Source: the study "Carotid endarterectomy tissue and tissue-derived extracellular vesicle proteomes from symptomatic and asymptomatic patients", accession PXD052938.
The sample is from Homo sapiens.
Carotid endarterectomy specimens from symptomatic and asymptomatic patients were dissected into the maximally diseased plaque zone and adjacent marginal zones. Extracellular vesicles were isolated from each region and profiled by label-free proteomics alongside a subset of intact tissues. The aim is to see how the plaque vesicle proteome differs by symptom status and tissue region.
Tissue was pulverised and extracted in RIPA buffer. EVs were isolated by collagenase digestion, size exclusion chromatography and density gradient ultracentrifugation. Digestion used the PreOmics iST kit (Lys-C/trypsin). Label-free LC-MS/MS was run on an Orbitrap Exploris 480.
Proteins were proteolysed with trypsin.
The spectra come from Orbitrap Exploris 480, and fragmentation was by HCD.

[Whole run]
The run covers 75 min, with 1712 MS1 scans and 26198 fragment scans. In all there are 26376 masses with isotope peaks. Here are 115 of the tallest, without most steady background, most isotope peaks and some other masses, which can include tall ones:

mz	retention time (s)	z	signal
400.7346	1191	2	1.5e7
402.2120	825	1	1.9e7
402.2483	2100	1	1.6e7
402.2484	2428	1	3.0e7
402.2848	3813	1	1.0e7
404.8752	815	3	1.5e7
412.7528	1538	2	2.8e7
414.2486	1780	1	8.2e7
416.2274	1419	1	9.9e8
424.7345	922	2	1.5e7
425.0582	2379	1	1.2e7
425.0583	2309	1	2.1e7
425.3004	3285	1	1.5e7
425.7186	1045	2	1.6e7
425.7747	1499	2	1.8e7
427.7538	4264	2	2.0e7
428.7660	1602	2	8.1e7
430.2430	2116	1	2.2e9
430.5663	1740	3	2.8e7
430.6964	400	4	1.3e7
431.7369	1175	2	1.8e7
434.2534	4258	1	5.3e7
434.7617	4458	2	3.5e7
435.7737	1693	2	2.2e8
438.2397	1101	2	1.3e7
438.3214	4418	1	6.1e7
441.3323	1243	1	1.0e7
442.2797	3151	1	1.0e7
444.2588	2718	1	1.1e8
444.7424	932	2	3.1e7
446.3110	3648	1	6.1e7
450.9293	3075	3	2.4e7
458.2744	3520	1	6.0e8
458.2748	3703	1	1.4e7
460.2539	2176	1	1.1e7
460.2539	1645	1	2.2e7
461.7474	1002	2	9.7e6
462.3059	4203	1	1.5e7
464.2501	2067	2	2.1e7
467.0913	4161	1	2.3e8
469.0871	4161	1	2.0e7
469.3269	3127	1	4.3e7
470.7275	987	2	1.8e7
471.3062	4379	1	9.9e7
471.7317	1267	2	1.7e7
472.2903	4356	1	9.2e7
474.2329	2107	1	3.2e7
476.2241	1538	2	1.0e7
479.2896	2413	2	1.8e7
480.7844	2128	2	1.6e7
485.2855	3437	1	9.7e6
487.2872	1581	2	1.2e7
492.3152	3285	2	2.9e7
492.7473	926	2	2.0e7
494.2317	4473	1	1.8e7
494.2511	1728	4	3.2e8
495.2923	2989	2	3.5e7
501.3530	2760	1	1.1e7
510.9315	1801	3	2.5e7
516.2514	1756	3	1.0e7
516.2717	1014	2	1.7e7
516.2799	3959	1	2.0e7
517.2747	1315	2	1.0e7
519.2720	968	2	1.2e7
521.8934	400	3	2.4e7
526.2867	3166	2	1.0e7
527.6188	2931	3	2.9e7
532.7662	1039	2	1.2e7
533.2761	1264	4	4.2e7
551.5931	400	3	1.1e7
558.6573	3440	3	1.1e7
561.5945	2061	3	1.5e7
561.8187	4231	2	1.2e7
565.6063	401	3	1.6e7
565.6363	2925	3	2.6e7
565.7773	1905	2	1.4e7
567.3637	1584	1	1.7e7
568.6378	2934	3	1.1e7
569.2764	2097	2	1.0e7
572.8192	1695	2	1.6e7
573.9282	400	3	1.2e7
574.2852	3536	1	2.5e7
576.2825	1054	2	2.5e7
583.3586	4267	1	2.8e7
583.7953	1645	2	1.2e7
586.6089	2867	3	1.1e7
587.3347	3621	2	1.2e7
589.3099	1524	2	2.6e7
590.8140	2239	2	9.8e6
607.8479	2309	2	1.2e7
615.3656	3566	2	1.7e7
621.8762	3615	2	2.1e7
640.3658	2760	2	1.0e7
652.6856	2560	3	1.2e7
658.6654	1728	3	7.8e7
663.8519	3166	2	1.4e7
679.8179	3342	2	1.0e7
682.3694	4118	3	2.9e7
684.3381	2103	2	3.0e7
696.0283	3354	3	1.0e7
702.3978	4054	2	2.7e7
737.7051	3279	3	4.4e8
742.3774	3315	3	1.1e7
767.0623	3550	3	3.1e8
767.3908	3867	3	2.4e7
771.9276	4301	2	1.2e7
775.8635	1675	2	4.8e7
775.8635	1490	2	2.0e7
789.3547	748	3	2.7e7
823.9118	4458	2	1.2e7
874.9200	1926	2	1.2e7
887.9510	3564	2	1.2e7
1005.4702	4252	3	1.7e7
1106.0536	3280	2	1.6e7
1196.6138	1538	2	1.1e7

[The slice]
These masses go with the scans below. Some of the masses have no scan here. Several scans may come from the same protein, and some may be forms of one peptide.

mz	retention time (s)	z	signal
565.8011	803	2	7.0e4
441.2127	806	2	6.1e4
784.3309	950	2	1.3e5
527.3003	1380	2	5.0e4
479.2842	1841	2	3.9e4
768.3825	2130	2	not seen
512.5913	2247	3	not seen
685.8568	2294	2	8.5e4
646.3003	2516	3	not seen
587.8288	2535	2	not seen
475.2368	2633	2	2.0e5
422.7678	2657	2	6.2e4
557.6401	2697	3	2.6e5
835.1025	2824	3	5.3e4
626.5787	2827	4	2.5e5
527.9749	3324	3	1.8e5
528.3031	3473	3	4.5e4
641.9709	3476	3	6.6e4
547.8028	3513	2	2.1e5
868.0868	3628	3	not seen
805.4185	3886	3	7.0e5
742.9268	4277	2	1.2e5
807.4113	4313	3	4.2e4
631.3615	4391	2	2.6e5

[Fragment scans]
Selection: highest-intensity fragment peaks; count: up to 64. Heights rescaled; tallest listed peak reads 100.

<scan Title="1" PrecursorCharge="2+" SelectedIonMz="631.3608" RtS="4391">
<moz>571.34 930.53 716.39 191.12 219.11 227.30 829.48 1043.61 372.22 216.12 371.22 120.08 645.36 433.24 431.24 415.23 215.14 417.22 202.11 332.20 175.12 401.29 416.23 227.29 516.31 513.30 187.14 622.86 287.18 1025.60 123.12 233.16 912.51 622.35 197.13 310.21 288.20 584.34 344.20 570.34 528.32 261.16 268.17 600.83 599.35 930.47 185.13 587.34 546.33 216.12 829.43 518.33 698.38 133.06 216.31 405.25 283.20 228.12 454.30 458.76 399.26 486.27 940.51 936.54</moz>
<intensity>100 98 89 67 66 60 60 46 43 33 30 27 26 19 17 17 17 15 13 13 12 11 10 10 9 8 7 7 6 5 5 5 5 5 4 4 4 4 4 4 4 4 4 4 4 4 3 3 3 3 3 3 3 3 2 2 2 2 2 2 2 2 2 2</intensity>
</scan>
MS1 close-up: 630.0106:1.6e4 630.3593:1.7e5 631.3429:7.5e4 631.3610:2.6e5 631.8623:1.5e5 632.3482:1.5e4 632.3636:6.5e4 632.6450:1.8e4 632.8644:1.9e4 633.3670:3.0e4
Top candidate: AFLTLAEDILR [0.99]
Marked peaks: 175.12 -> y_1 | 288.20 -> y_2 | 401.29 -> y_3 | 516.31 -> y_4 | 645.36 -> y_5 | 716.39 -> y_6 | 829.48 -> y_7 | 930.53 -> y_8 | 1043.61 -> y_9 | 219.11 -> b_2 | 332.20 -> b_3 | 433.24 -> b_4 | 546.33 -> b_5 | 698.38 -> y_6-H2O | 912.51 -> y_8-H2O | 1025.60 -> y_9-H2O | 513.30 -> y_9-H2O++ | 415.23 -> b_4-H2O | 528.32 -> b_5-H2O | 599.35 -> b_6-H2O | 191.12 -> a_2 | 405.25 -> a_4 | 518.33 -> a_5 | 622.35 -> parent-H2O++ | 185.13 -> int. LA | 187.14 -> int. LT-CO | 197.13 -> int. LT-H2O | 215.14 -> int. LT | 233.16 -> int. FL-CO | 261.16 -> int. FL | 399.26 -> int. LTLA | 120.08 -> imm F | 622.86 -> parent-H2O++ isotope

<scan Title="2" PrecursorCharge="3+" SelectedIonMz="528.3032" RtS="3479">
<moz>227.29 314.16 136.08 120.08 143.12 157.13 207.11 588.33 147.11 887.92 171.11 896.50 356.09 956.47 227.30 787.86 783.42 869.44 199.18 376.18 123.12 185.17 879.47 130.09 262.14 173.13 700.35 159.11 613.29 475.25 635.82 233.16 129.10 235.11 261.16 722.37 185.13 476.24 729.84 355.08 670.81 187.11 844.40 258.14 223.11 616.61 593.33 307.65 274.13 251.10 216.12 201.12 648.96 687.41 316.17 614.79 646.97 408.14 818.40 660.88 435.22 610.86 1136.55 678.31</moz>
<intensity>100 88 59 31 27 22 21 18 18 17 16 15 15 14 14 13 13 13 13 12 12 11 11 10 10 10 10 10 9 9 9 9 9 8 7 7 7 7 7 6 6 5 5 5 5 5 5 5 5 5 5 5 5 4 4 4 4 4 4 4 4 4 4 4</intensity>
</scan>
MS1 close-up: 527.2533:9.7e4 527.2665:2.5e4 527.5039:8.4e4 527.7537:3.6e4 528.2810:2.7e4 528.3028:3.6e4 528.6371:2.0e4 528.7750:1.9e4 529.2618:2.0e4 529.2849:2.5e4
Top candidate: GLQHLYALVLVNN[Deamidated]K [0.65]; alternatively GLQHLYALVLVN[Deamidated]NK [0.35]
Marked peaks (top candidate): 147.11 -> y_1 | 262.14 -> y_2 | 376.18 -> y_3 | 475.25 -> y_4 | 588.33 -> y_5 | 687.41 -> y_6 | 171.11 -> b_2 | 783.42 -> b_7 | 896.50 -> b_8 | 129.10 -> y_1-H2O | 130.09 -> y_1-NH3 | 879.47 -> b_8-NH3 | 143.12 -> a_2 | 136.08 -> imm Y

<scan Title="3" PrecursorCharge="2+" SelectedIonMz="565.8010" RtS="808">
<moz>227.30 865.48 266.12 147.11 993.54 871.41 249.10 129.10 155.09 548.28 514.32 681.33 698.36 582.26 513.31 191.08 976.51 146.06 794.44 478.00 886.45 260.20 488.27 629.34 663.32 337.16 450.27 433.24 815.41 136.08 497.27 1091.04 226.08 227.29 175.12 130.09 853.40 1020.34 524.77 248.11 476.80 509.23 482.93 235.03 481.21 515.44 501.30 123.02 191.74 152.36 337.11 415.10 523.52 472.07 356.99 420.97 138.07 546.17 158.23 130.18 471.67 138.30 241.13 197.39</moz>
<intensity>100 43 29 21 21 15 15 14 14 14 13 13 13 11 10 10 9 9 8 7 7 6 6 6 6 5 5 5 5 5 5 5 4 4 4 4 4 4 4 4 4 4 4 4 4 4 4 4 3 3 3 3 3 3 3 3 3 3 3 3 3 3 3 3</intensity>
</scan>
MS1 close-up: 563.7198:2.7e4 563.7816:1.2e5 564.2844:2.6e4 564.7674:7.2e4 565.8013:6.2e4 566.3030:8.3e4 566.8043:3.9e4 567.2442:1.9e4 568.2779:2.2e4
Top candidate: HQASGTVW[Trp->Kynurenin]LK [0.90]
Marked peaks: 147.11 -> y_1 | 260.20 -> y_2 | 450.27 -> y_3 | 794.44 -> y_7 | 865.48 -> y_8 | 433.24 -> y_8++ | 993.54 -> y_9 | 497.27 -> y_9++ | 266.12 -> b_2 | 337.16 -> b_3 | 481.21 -> b_5 | 582.26 -> b_6 | 681.33 -> b_7 | 871.41 -> b_8 | 129.10 -> y_1-H2O | 130.09 -> y_1-NH3 | 976.51 -> y_9-NH3 | 488.27 -> y_9-H2O++ | 248.11 -> b_2-H2O | 249.10 -> b_2-NH3 | 663.32 -> b_7-H2O | 853.40 -> b_8-H2O

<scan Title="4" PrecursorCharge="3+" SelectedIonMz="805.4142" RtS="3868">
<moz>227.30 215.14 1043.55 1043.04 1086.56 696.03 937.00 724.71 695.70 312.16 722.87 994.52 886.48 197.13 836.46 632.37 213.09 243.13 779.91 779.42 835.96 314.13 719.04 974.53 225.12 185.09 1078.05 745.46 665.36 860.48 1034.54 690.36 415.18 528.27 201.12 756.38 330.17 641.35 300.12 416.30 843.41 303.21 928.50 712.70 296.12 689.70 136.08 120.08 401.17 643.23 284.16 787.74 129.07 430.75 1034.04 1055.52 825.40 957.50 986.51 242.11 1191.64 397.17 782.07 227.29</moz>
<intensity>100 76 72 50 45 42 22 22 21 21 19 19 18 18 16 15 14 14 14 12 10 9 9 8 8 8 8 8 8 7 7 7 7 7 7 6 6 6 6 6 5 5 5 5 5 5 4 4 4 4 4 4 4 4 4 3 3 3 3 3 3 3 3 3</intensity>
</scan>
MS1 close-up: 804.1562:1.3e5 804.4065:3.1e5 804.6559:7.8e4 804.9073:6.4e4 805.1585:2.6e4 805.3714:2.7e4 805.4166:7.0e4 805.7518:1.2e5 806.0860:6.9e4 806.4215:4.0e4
Top candidate: EISPDTTLLDLQNNDISELRK [0.99]
Marked peaks: 303.21 -> y_2 | 416.30 -> y_3 | 632.37 -> y_5 | 745.46 -> y_6 | 860.48 -> y_7 | 430.75 -> y_7++ | 974.53 -> y_8 | 665.36 -> y_11++ | 722.87 -> y_12++ | 779.42 -> y_13++ | 835.96 -> y_14++ | 886.48 -> y_15++ | 937.00 -> y_16++ | 994.52 -> y_17++ | 1043.04 -> y_18++ | 695.70 -> y_18+++ | 1086.56 -> y_19++ | 724.71 -> y_19+++ | 243.13 -> b_2 | 330.17 -> b_3 | 957.50 -> y_8-NH3 | 1034.04 -> y_18-H2O++ | 1034.54 -> y_18-NH3++ | 1078.05 -> y_19-NH3++ | 225.12 -> b_2-H2O | 312.16 -> b_3-H2O | 215.14 -> a_2 | 185.09 -> int. SP | 201.12 -> int. IS | 213.09 -> int. PD | 296.12 -> int. PDT-H2O | 300.12 -> int. SPD | 314.13 -> int. PDT | 401.17 -> int. SPDT | 415.18 -> int. PDTT | 528.27 -> int. PDTTL | 641.35 -> int. PDTTLL | 696.03 -> y_18+++ isotope | 779.91 -> y_13++ isotope | 836.46 -> y_14++ isotope | 1043.55 -> y_18++ isotope

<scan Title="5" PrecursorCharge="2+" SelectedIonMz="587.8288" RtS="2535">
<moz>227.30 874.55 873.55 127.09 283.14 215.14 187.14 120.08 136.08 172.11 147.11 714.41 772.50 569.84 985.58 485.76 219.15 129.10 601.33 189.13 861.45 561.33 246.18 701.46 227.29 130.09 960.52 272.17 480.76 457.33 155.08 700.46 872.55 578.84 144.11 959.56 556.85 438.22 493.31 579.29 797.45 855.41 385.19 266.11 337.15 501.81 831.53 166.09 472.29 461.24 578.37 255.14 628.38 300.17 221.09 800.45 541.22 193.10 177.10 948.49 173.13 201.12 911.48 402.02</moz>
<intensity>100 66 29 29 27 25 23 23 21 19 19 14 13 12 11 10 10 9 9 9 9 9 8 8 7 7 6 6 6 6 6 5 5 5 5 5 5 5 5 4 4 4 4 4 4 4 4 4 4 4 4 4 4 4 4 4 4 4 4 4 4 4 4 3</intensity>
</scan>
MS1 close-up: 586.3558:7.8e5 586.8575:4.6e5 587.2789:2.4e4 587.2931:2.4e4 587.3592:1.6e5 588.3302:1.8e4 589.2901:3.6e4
Top candidate: TLVM[Oxidation]LETVPR [0.99]
Marked peaks: 272.17 -> y_2 | 472.29 -> y_4 | 601.33 -> y_5 | 714.41 -> y_6 | 861.45 -> y_7 | 960.52 -> y_8 | 480.76 -> y_8++ | 215.14 -> b_2 | 461.24 -> b_4 | 255.14 -> y_2-NH3 | 797.45 -> y_7-CH4SO | 187.14 -> a_2

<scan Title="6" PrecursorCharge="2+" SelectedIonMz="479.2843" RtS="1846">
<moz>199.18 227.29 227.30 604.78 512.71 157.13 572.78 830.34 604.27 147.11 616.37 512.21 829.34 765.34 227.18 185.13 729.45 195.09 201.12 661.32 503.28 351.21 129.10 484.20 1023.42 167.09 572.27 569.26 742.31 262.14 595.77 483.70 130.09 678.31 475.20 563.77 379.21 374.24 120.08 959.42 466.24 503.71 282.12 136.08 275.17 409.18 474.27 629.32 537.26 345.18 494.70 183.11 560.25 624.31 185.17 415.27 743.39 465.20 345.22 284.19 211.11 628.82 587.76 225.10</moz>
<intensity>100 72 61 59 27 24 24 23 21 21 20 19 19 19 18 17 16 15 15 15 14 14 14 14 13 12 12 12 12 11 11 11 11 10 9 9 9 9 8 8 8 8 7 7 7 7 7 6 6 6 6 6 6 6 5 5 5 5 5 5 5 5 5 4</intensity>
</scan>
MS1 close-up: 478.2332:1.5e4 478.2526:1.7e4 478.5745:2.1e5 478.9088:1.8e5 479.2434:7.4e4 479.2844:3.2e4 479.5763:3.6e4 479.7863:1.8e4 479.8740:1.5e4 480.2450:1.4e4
Top candidate: EVLLEVQK [0.90]
Marked peaks: 147.11 -> y_1 | 275.17 -> y_2 | 374.24 -> y_3 | 503.28 -> y_4 | 616.37 -> y_5 | 729.45 -> y_6 | 129.10 -> y_1-H2O | 130.09 -> y_1-NH3 | 211.11 -> b_2-H2O | 201.12 -> a_2
Probably mixed in: IIALGHSGFEM[Oxidation]DK (3+), giving 227.18 -> b_2 | 262.14 -> y_2 | 409.18 -> y_3 | 742.31 -> y_6 | 829.34 -> y_7 | 1023.42 -> y_9

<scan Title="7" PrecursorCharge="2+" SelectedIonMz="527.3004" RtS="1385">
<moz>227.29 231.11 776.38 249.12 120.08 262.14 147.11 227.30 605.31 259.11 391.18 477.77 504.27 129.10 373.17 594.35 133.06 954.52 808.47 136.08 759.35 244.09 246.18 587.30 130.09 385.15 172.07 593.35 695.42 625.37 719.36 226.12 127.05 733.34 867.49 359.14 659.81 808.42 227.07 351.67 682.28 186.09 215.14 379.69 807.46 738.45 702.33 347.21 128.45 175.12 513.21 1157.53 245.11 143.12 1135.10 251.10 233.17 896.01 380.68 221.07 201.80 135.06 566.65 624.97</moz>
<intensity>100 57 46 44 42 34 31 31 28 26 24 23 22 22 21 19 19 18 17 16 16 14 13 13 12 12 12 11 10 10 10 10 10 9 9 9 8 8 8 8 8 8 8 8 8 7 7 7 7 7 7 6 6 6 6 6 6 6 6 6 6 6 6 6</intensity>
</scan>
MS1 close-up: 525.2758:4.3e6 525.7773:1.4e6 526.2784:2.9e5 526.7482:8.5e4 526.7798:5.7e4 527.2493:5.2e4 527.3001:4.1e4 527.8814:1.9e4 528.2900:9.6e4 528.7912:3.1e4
Top candidate: VSELHLEVK [0.90]
Marked peaks: 147.11 -> y_1 | 246.18 -> y_2 | 625.37 -> y_5 | 738.45 -> y_6 | 867.49 -> y_7 | 954.52 -> y_8 | 477.77 -> y_8++ | 808.42 -> b_7 | 129.10 -> y_1-H2O | 130.09 -> y_1-NH3

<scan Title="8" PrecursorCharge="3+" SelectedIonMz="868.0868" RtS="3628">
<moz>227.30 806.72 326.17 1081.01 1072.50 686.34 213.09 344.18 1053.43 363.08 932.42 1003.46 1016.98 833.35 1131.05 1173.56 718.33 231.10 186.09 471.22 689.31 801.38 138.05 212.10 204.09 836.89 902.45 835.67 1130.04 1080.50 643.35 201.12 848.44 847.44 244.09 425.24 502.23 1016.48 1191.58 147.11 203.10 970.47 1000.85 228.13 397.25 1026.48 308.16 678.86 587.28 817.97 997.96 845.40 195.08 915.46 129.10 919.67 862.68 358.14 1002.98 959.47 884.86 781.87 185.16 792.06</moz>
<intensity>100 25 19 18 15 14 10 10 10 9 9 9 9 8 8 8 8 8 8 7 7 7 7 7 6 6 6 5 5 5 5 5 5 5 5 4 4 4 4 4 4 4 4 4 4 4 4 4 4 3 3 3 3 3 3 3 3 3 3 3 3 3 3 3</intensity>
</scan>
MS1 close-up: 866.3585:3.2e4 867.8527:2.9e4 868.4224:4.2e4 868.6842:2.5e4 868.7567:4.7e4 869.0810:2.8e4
Top candidate: ETLVQDNIQW[Trp->Kynurenin]PTGLAVDYHNER [0.80]
Marked peaks: 718.33 -> y_5 | 833.35 -> y_6 | 932.42 -> y_7 | 1003.46 -> y_8 | 502.23 -> y_8++ | 1173.56 -> y_10 | 587.28 -> y_10++ | 845.40 -> y_14++ | 1016.48 -> y_17++ | 1080.50 -> y_18++ | 1130.04 -> y_19++ | 231.10 -> b_2 | 344.18 -> b_3 | 686.34 -> b_6 | 836.89 -> y_14-NH3++ | 213.09 -> b_2-H2O | 326.17 -> b_3-H2O | 425.24 -> b_4-H2O | 203.10 -> a_2 | 358.14 -> int. QDN | 471.22 -> int. QDNI | 1016.98 -> y_17++ isotope

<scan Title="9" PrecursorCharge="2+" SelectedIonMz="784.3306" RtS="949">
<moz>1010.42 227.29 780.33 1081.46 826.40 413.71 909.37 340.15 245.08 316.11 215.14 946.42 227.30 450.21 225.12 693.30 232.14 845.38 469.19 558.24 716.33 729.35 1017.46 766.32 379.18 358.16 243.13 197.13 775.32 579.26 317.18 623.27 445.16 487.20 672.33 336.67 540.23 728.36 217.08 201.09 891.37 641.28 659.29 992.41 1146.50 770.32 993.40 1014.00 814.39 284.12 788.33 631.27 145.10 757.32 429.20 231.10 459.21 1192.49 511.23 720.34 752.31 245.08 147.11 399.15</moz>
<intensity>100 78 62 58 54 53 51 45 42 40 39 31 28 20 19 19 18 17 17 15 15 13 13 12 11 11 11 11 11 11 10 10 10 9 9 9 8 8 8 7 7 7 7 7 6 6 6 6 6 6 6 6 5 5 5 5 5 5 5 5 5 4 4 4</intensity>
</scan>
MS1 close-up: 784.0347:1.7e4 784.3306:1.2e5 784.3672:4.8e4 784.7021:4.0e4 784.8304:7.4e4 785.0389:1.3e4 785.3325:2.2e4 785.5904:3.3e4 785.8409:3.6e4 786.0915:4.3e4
Top candidate: ELDEATESNEAM[Oxidation]GR [0.99]
Marked peaks: 232.14 -> y_2 | 379.18 -> y_3 | 450.21 -> y_4 | 579.26 -> y_5 | 693.30 -> y_6 | 780.33 -> y_7 | 909.37 -> y_8 | 1010.42 -> y_9 | 1081.46 -> y_10 | 243.13 -> b_2 | 358.16 -> b_3 | 487.20 -> b_4 | 558.24 -> b_5 | 659.29 -> b_6 | 788.33 -> b_7 | 716.33 -> y_7-CH4SO | 845.38 -> y_8-CH4SO | 891.37 -> y_8-H2O | 946.42 -> y_9-CH4SO | 992.41 -> y_9-H2O | 993.40 -> y_9-NH3 | 1017.46 -> y_10-CH4SO | 1146.50 -> y_11-CH4SO | 1192.49 -> y_11-H2O | 225.12 -> b_2-H2O | 340.15 -> b_3-H2O | 469.19 -> b_4-H2O | 540.23 -> b_5-H2O | 641.28 -> b_6-H2O | 770.32 -> b_7-H2O | 215.14 -> a_2 | 459.21 -> a_4 | 775.32 -> parent-H2O++ | 201.09 -> int. EA | 217.08 -> int. ES | 231.10 -> int. TE | 245.08 -> int. DE | 316.11 -> int. DEA | 429.20 -> int. LDEA

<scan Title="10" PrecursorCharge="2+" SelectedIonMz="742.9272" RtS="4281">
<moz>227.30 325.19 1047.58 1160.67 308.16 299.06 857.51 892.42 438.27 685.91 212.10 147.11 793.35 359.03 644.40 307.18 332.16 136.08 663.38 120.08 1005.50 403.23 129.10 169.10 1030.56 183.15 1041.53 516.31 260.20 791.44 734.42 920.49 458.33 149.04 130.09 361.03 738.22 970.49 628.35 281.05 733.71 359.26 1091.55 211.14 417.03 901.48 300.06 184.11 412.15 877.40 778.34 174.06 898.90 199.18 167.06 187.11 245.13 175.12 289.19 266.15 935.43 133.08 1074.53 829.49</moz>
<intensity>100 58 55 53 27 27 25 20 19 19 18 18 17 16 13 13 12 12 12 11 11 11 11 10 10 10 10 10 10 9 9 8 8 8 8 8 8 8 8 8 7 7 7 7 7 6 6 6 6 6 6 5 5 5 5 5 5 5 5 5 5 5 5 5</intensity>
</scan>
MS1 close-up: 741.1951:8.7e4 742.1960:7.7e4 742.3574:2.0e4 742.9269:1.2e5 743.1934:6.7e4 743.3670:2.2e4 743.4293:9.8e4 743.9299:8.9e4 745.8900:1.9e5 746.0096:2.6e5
Top candidate: NPILW[Trp->Kynurenin]NVADVVIK [0.90]
Marked peaks: 147.11 -> y_1 | 260.20 -> y_2 | 359.26 -> y_3 | 458.33 -> y_4 | 644.40 -> y_6 | 857.51 -> y_8 | 1047.58 -> y_9 | 1160.67 -> y_10 | 685.91 -> y_12++ | 212.10 -> b_2 | 325.19 -> b_3 | 438.27 -> b_4 | 628.35 -> b_5 | 129.10 -> y_1-H2O | 130.09 -> y_1-NH3 | 1030.56 -> y_9-NH3 | 307.18 -> b_3-H2O | 308.16 -> b_3-NH3 | 184.11 -> a_2 | 734.42 -> parent-NH3++ | 183.15 -> int. PI-CO | 211.14 -> int. PI

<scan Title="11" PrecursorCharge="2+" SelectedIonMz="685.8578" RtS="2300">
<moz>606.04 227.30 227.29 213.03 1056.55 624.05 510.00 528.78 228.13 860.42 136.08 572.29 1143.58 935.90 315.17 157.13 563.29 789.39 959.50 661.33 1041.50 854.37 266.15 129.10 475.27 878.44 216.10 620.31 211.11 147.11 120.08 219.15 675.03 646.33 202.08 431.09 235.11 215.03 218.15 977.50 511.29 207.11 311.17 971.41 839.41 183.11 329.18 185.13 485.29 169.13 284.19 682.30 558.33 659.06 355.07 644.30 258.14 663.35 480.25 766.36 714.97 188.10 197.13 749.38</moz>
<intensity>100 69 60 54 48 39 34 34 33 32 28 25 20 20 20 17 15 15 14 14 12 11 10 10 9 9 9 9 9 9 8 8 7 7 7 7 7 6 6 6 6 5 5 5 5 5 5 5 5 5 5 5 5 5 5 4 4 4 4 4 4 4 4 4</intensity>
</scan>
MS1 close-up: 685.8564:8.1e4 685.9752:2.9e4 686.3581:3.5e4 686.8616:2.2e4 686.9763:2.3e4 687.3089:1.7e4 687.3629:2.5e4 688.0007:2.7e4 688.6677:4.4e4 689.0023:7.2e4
Top candidate: INSPVAQADWAAK [0.99]
Marked peaks: 147.11 -> y_1 | 218.15 -> y_2 | 475.27 -> y_4 | 661.33 -> y_6 | 789.39 -> y_7 | 860.42 -> y_8 | 959.50 -> y_9 | 480.25 -> y_9++ | 1056.55 -> y_10 | 528.78 -> y_10++ | 1143.58 -> y_11 | 572.29 -> y_11++ | 228.13 -> b_2 | 315.17 -> b_3 | 511.29 -> b_5 | 129.10 -> y_1-H2O | 644.30 -> y_6-NH3 | 563.29 -> y_11-H2O++ | 620.31 -> y_12-H2O++ | 211.11 -> b_2-NH3 | 878.44 -> b_9-H2O

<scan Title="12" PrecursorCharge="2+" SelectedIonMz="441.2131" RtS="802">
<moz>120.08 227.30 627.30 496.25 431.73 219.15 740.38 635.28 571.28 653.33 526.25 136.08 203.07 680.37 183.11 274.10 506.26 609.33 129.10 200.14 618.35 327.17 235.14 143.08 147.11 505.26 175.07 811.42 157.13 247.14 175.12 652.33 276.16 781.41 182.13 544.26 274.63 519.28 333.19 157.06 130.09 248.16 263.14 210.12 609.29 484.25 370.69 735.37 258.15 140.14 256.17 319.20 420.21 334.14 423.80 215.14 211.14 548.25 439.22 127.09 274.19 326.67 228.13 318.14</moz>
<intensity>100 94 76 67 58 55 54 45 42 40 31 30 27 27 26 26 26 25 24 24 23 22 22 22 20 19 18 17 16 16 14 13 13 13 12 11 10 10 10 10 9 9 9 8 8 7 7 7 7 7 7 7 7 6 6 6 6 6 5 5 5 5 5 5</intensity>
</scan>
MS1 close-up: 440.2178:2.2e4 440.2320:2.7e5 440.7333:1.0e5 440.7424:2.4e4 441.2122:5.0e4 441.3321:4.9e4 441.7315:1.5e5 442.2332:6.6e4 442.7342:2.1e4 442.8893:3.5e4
Top candidate: FVSPEM[Oxidation]R [0.95]
Marked peaks: 175.12 -> y_1 | 548.25 -> y_4 | 274.63 -> y_4++ | 635.28 -> y_5 | 318.14 -> y_5++ | 247.14 -> b_2 | 484.25 -> y_4-CH4SO | 571.28 -> y_5-CH4SO | 219.15 -> a_2 | 120.08 -> imm F
Probably mixed in: AAITSYEK (2+), giving 143.08 -> b_2 | 147.11 -> y_1 | 256.17 -> b_3 | 276.16 -> y_2 | 439.22 -> y_3 | 526.25 -> y_4 | 627.30 -> y_5 | 740.38 -> y_6 | 811.42 -> y_7

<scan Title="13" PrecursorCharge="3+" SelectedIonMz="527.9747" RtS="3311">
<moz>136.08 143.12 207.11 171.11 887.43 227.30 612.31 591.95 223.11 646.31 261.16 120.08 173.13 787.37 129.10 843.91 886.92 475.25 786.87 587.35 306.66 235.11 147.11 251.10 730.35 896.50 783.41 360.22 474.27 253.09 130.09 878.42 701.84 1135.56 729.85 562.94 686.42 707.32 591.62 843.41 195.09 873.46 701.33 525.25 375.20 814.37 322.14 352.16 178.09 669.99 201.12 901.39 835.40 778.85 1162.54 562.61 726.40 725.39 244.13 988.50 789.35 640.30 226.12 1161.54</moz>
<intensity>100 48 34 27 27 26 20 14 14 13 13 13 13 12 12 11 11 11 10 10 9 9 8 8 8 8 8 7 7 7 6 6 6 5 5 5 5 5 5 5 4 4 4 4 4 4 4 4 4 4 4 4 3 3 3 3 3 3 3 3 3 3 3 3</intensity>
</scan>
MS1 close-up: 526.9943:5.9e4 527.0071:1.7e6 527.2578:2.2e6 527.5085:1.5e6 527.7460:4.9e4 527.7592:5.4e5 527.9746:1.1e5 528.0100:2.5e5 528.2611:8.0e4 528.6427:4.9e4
Top candidate: GLQHLYALVLVNNK [0.99]
Marked peaks: 147.11 -> y_1 | 261.16 -> y_2 | 375.20 -> y_3 | 474.27 -> y_4 | 587.35 -> y_5 | 686.42 -> y_6 | 171.11 -> b_2 | 783.41 -> b_7 | 896.50 -> b_8 | 129.10 -> y_1-H2O | 130.09 -> y_1-NH3 | 244.13 -> y_2-NH3 | 143.12 -> a_2 | 136.08 -> imm Y

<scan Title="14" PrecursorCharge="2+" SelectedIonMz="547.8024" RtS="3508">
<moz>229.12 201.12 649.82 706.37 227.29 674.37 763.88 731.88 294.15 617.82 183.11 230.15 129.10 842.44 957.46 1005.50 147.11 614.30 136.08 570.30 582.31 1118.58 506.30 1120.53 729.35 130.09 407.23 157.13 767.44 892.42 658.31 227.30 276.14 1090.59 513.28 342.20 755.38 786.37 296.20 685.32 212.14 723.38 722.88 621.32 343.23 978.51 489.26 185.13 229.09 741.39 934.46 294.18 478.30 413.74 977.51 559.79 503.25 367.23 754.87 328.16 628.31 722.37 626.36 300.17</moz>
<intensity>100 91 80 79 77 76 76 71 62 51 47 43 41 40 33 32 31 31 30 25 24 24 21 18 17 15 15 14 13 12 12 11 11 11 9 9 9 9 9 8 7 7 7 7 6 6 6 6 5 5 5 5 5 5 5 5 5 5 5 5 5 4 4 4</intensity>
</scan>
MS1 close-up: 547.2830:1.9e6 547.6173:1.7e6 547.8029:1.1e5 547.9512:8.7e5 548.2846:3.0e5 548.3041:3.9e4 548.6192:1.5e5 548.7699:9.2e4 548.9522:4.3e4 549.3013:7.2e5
Top candidate: GGNVW[Trp->Kynurenin]VALFK [0.40]
Marked peaks: 147.11 -> y_1 | 294.18 -> y_2 | 478.30 -> y_4 | 767.44 -> y_6 | 229.09 -> b_3 | 328.16 -> b_4 | 129.10 -> y_1-H2O | 130.09 -> y_1-NH3 | 300.17 -> a_4

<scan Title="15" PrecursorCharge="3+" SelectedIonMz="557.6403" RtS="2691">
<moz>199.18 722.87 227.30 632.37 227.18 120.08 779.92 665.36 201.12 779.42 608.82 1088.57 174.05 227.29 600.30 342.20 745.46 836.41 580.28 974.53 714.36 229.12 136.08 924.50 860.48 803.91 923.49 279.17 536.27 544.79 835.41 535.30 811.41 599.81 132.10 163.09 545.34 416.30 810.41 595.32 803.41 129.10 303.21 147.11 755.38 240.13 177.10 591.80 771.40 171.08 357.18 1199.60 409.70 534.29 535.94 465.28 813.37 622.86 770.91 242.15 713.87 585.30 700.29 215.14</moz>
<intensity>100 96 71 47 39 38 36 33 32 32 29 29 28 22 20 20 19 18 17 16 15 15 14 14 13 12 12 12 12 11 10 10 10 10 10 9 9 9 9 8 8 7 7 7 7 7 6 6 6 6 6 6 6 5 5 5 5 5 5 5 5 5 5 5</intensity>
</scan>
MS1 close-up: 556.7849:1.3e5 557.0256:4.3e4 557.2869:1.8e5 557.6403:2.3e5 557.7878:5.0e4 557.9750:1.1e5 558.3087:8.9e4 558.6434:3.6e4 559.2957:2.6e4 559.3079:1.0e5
Against scan 4, this peptide measures about 743.32 Da lighter. Recurring here: that scan's y_3, y_5, y_6, y_7, y_8, y_11++, y_12++ and y_13++.
Top candidate: LLDLQNNDISELRK [0.99]
Marked peaks: 147.11 -> y_1 | 303.21 -> y_2 | 416.30 -> y_3 | 545.34 -> y_4 | 632.37 -> y_5 | 745.46 -> y_6 | 860.48 -> y_7 | 974.53 -> y_8 | 1088.57 -> y_9 | 544.79 -> y_9++ | 608.82 -> y_10++ | 665.36 -> y_11++ | 722.87 -> y_12++ | 779.42 -> y_13++ | 227.18 -> b_2 | 342.20 -> b_3 | 129.10 -> y_1-H2O | 536.27 -> y_9-NH3++ | 1199.60 -> y_10-NH3 | 599.81 -> y_10-H2O++ | 600.30 -> y_10-NH3++ | 713.87 -> y_12-H2O++ | 714.36 -> y_12-NH3++ | 770.91 -> y_13-NH3++ | 199.18 -> a_2 | 201.12 -> int. IS | 229.12 -> int. LD | 242.15 -> int. LQ | 357.18 -> int. DLQ | 771.40 -> y_13-NH3++ isotope | 779.92 -> y_13++ isotope

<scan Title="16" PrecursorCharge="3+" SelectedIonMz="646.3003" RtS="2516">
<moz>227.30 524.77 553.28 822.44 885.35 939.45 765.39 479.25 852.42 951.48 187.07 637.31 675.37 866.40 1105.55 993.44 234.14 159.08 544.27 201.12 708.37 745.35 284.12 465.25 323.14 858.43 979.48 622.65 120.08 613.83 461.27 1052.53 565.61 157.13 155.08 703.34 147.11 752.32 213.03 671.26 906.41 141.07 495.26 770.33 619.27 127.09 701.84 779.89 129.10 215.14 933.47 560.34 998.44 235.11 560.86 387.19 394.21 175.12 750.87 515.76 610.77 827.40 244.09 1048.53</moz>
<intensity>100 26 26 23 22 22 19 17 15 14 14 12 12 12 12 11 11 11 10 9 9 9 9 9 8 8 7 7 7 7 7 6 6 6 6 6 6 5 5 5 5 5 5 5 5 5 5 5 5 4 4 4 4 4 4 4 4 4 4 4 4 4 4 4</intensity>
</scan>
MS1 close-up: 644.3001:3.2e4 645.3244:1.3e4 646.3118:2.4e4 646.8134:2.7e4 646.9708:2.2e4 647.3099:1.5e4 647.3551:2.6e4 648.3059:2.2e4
Top candidate: EPNSENVDISSGGGVTGW[Trp->Kynurenin]K [0.90]
Marked peaks: 147.11 -> y_1 | 394.21 -> y_3 | 495.26 -> y_4 | 708.37 -> y_7 | 765.39 -> y_8 | 852.42 -> y_9 | 939.45 -> y_10 | 1052.53 -> y_11 | 671.26 -> b_6 | 770.33 -> b_7 | 885.35 -> b_8 | 998.44 -> b_9 | 129.10 -> y_1-H2O | 323.14 -> b_3-H2O | 752.32 -> b_7-H2O

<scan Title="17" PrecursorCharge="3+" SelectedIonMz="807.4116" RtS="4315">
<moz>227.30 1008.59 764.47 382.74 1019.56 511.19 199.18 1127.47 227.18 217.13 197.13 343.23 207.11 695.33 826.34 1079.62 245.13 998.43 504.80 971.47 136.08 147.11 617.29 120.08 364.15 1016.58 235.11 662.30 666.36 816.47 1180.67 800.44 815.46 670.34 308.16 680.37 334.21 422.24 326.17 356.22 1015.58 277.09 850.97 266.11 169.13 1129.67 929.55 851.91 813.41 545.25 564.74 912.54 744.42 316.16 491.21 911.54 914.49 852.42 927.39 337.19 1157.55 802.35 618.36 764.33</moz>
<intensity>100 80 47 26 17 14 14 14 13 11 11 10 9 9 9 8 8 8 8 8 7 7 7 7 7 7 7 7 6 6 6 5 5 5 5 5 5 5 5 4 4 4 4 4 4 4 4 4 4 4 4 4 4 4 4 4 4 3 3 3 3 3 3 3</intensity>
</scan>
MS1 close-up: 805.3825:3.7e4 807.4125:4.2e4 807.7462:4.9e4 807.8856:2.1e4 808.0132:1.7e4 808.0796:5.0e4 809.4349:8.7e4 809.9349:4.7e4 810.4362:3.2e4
Top candidate: AYEM[Oxidation]PAFTAELTAPFPPVGAPVK [0.99]
Marked peaks: 147.11 -> y_1 | 343.23 -> y_3 | 334.21 -> y_7++ | 764.47 -> y_8 | 382.74 -> y_8++ | 911.54 -> y_9 | 1008.59 -> y_10 | 504.80 -> y_10++ | 1079.62 -> y_11 | 1180.67 -> y_12 | 235.11 -> b_2 | 364.15 -> b_3 | 511.19 -> b_4 | 826.34 -> b_7 | 927.39 -> b_8 | 998.43 -> b_9 | 1127.47 -> b_10 | 207.11 -> a_2 | 169.13 -> int. PV-CO | 197.13 -> int. PV | 217.13 -> int. PF-CO | 245.13 -> int. PF | 277.09 -> int. EM[Oxidation] | 316.16 -> int. PAF | 422.24 -> int. PPVGA | 617.29 -> int. PAFTAE | 120.08 -> imm F | 136.08 -> imm Y | 912.54 -> y_9 isotope

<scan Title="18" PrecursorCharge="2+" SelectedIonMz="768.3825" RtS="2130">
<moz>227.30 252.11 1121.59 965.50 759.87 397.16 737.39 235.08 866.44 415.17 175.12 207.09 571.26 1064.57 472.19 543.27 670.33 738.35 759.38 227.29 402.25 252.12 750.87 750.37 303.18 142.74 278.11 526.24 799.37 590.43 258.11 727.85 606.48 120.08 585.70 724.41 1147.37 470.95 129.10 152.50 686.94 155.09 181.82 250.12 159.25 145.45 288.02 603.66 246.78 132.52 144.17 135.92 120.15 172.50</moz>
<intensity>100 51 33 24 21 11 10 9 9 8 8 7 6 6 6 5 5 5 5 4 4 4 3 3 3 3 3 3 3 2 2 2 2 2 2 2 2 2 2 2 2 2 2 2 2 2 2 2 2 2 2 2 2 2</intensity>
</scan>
Top candidate: HNYGVVESFTVQR [0.99]
Marked peaks: 175.12 -> y_1 | 303.18 -> y_2 | 402.25 -> y_3 | 737.39 -> y_6 | 866.44 -> y_7 | 965.50 -> y_8 | 1064.57 -> y_9 | 1121.59 -> y_10 | 252.11 -> b_2 | 415.17 -> b_3 | 472.19 -> b_4 | 571.26 -> b_5 | 670.33 -> b_6 | 799.37 -> b_7 | 235.08 -> b_2-NH3 | 397.16 -> b_3-H2O | 543.27 -> a_5 | 759.38 -> parent-H2O++ | 759.87 -> parent-NH3++ | 250.12 -> int. NY-CO | 278.11 -> int. NY | 120.08 -> imm F

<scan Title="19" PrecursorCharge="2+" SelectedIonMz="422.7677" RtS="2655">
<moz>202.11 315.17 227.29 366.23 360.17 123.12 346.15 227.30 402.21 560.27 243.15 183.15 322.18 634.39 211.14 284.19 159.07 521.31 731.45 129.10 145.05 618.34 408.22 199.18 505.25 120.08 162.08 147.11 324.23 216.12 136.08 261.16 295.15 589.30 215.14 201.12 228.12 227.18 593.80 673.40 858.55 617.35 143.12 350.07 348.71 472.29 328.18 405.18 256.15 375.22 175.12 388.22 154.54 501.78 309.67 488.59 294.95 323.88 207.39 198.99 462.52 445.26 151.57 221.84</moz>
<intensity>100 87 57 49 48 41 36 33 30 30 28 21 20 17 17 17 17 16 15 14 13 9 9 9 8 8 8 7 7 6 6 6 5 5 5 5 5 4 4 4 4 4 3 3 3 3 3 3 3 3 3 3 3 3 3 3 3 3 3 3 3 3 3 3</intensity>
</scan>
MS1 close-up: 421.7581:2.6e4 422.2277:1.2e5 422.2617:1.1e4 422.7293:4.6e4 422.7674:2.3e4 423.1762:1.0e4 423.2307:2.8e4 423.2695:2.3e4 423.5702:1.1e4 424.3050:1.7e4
Top candidate: LPIIFNK [0.99]
Marked peaks: 147.11 -> y_1 | 261.16 -> y_2 | 408.22 -> y_3 | 521.31 -> y_4 | 634.39 -> y_5 | 731.45 -> y_6 | 366.23 -> y_6++ | 211.14 -> b_2 | 324.23 -> b_3 | 129.10 -> y_1-H2O | 243.15 -> y_2-H2O | 183.15 -> a_2 | 120.08 -> imm F

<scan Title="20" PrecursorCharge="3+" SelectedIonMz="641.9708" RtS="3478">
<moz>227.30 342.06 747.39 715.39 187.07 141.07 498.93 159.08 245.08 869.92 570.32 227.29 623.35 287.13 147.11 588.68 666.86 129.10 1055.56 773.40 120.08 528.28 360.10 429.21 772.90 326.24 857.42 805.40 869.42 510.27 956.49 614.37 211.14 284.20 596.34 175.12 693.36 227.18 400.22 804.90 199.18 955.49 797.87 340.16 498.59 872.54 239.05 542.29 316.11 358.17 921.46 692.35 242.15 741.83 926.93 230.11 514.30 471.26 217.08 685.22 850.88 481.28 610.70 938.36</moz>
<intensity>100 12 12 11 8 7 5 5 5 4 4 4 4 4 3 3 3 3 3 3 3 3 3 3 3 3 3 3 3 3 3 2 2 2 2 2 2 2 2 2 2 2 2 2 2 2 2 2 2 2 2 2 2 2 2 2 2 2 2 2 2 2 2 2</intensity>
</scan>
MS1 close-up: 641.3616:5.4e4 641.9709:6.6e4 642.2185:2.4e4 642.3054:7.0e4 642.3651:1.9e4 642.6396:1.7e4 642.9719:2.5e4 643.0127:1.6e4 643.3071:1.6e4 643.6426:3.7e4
Top candidate: ADEDPIM[Oxidation]GFHQM[Oxidation]FLLK [0.30]
Marked peaks: 147.11 -> y_1 | 747.39 -> y_12++ | 804.90 -> y_13++ | 869.42 -> y_14++ | 926.93 -> y_15++ | 187.07 -> b_2 | 316.11 -> b_3 | 129.10 -> y_1-H2O | 715.39 -> y_12-CH4SO++ | 772.90 -> y_13-CH4SO++ | 159.08 -> a_2 | 120.08 -> imm F | 773.40 -> y_13-CH4SO++ isotope | 805.40 -> y_13++ isotope | 869.92 -> y_14++ isotope

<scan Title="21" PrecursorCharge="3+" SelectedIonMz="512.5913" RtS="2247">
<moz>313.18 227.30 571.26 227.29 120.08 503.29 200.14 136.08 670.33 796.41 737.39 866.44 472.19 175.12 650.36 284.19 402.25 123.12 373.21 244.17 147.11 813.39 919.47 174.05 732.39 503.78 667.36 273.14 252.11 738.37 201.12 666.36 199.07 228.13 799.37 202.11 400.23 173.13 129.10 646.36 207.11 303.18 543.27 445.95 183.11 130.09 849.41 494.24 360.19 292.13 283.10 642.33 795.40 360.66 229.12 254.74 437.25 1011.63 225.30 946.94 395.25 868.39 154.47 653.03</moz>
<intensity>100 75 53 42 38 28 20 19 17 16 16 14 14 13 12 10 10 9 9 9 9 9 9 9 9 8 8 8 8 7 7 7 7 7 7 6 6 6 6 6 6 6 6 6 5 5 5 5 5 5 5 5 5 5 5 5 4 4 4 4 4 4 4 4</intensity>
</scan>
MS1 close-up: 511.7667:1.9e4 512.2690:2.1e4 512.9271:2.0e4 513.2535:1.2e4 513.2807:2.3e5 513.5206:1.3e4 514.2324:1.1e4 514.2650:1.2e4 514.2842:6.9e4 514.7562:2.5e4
The same neutral mass as scan 18, at another charge, but 2 min later. Recurring here: that scan's b_5, b_6, b_7, y_1, y_2, y_3, y_6 and y_7.
Top candidate: HNYGVVESFTVQR [0.99]
Marked peaks: 175.12 -> y_1 | 303.18 -> y_2 | 402.25 -> y_3 | 503.29 -> y_4 | 650.36 -> y_5 | 737.39 -> y_6 | 866.44 -> y_7 | 252.11 -> b_2 | 472.19 -> b_4 | 571.26 -> b_5 | 670.33 -> b_6 | 799.37 -> b_7 | 360.19 -> y_6-H2O++ | 849.41 -> y_7-NH3 | 868.39 -> b_8-H2O | 543.27 -> a_5 | 642.33 -> a_6 | 120.08 -> imm F | 136.08 -> imm Y

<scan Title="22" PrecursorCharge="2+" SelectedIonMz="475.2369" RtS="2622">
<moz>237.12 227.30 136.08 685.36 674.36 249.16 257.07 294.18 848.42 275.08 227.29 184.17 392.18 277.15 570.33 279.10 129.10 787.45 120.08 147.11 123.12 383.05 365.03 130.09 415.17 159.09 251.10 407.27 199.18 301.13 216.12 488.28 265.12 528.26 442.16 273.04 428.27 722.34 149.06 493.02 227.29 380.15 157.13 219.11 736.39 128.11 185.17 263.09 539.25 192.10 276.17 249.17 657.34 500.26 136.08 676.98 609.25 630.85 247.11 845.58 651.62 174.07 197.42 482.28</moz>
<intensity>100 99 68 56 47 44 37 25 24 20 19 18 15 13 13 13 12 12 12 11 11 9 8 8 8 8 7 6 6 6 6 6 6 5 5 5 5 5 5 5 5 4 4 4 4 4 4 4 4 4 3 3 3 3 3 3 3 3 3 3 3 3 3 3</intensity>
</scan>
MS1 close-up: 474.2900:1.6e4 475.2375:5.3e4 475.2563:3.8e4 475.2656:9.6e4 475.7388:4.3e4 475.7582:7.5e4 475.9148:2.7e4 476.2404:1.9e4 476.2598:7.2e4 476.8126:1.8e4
Top candidate: TYDYLFK [0.99]
Marked peaks: 147.11 -> y_1 | 294.18 -> y_2 | 407.27 -> y_3 | 570.33 -> y_4 | 685.36 -> y_5 | 848.42 -> y_6 | 265.12 -> b_2 | 380.15 -> b_3 | 129.10 -> y_1-H2O | 130.09 -> y_1-NH3 | 276.17 -> y_2-H2O | 277.15 -> y_2-NH3 | 247.11 -> b_2-H2O | 237.12 -> a_2 | 251.10 -> int. YD-CO | 279.10 -> int. YD | 392.18 -> int. DYL | 442.16 -> int. YDY | 539.25 -> int. DYLF | 120.08 -> imm F | 136.08 -> imm Y

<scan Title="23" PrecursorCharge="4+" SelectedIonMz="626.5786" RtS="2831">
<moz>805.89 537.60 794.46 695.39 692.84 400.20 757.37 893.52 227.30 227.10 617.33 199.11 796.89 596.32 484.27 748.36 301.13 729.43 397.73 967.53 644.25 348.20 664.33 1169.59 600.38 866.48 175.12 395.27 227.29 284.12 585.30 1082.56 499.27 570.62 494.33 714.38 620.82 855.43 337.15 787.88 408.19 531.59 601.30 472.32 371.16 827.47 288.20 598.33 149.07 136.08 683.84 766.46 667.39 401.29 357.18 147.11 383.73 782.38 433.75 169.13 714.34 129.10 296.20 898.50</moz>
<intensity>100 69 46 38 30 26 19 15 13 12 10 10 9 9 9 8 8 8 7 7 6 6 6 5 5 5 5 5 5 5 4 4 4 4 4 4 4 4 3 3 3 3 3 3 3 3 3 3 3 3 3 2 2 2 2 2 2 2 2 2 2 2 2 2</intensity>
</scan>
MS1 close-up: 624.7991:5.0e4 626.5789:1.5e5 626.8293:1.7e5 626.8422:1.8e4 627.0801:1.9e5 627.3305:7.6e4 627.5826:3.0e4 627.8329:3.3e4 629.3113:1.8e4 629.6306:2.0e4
Top candidate: YHVPVVVVPEGSASDTHEQAILR [0.99]
Marked peaks: 175.12 -> y_1 | 288.20 -> y_2 | 401.29 -> y_3 | 472.32 -> y_4 | 600.38 -> y_5 | 729.43 -> y_6 | 866.48 -> y_7 | 433.75 -> y_7++ | 967.53 -> y_8 | 484.27 -> y_8++ | 1082.56 -> y_9 | 1169.59 -> y_10 | 585.30 -> y_10++ | 620.82 -> y_11++ | 664.33 -> y_12++ | 692.84 -> y_13++ | 757.37 -> y_14++ | 805.89 -> y_15++ | 537.60 -> y_15+++ | 855.43 -> y_16++ | 570.62 -> y_16+++ | 301.13 -> b_2 | 400.20 -> b_3 | 596.32 -> b_5 | 695.39 -> b_6 | 348.20 -> b_6++ | 794.46 -> b_7 | 397.73 -> b_7++ | 893.52 -> b_8 | 683.84 -> y_13-H2O++ | 748.36 -> y_14-H2O++ | 796.89 -> y_15-H2O++ | 667.39 -> a_6 | 766.46 -> a_7 | 199.11 -> int. PE-CO | 227.10 -> int. PE | 284.12 -> int. PEG | 296.20 -> int. VPV | 371.16 -> int. PEGS | 395.27 -> int. VPVV | 494.33 -> int. PVVVV | 136.08 -> imm Y

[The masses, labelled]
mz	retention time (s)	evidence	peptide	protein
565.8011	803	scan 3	HQASGTVW[Trp->Kynurenin]LK	ITGA7
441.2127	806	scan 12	FVSPEM[Oxidation]R	ANTXR2
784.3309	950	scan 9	ELDEATESNEAM[Oxidation]GR	MYH11
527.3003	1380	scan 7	VSELHLEVK	PACSIN2
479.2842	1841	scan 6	EVLLEVQK	PACSIN2
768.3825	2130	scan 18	HNYGVVESFTVQR	HLA-DRB1
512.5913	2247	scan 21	HNYGVVESFTVQR	HLA-DRB1
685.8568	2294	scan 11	INSPVAQADWAAK	MYH11
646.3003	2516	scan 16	EPNSENVDISSGGGVTGW[Trp->Kynurenin]K	RAB10
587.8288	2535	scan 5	TLVM[Oxidation]LETVPR	HLA-DRB1 (or a close relative)
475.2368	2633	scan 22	TYDYLFK	RAB8A (or a close relative)
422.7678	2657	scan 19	LPIIFNK	C1QTNF7
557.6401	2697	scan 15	LLDLQNNDISELRK	BGN
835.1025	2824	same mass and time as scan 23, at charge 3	YHVPVVVVPEGSASDTHEQAILR	RPN2
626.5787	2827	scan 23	YHVPVVVVPEGSASDTHEQAILR	RPN2
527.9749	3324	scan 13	GLQHLYALVLVNNK	BGN
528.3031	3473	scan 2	GLQHLYALVLVNN[Deamidated]K (site uncertain)	BGN
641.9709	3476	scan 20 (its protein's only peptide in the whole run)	ADEDPIM[Oxidation]GFHQM[Oxidation]FLLK (only a guess)	NUTF2, if the peptide is right (rests on one peptide)
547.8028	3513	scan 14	GGNVW[Trp->Kynurenin]VALFK (only a guess)	COL8A1, if the peptide is right
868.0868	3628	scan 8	ETLVQDNIQW[Trp->Kynurenin]PTGLAVDYHNER (uncertain)	LRP1, if the peptide is right
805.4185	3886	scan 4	EISPDTTLLDLQNNDISELRK	BGN
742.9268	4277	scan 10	NPILW[Trp->Kynurenin]NVADVVIK	RPN2
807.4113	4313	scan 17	AYEM[Oxidation]PAFTAELTAPFPPVGAPVK	COL8A1
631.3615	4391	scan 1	AFLTLAEDILR	RAB10

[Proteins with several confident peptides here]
- Scans 1 and 16: 2 peptides of Ras-related protein Rab-10 (RAB10, P61026). These scans cover residues 162-172 and 178-196 of its 200 residues.
- Scans 2, 4, 13 and 15: 3 peptides of Biglycan (BGN, P21810). These scans cover residues 87-107 and 112-125 of its 368 residues.
- Scans 5, 18 and 21: 2 peptides of HLA class II histocompatibility antigen, DRB1 beta chain (HLA-DRB1, P01911). These scans cover residues 110-122 and 186-195 of its 266 residues. 1 of the peptides could also come from a close relative.
- Scans 6 and 7: 2 peptides of Protein kinase C and casein kinase substrate in neurons protein 2 (PACSIN2, Q9UNF0). These scans cover residues 93-101 and 246-253 of its 486 residues.
- Scans 9 and 11: 2 peptides of Myosin-11 (MYH11, P35749). These scans cover residues 21-33 and 1906-1919 of its 1972 residues.
- Scans 10 and 23: 2 peptides of Dolichyl-diphosphooligosaccharide--protein glycosyltransferase subunit 2 (RPN2, P04844). These scans cover residues 267-289 and 492-504 of its 631 residues.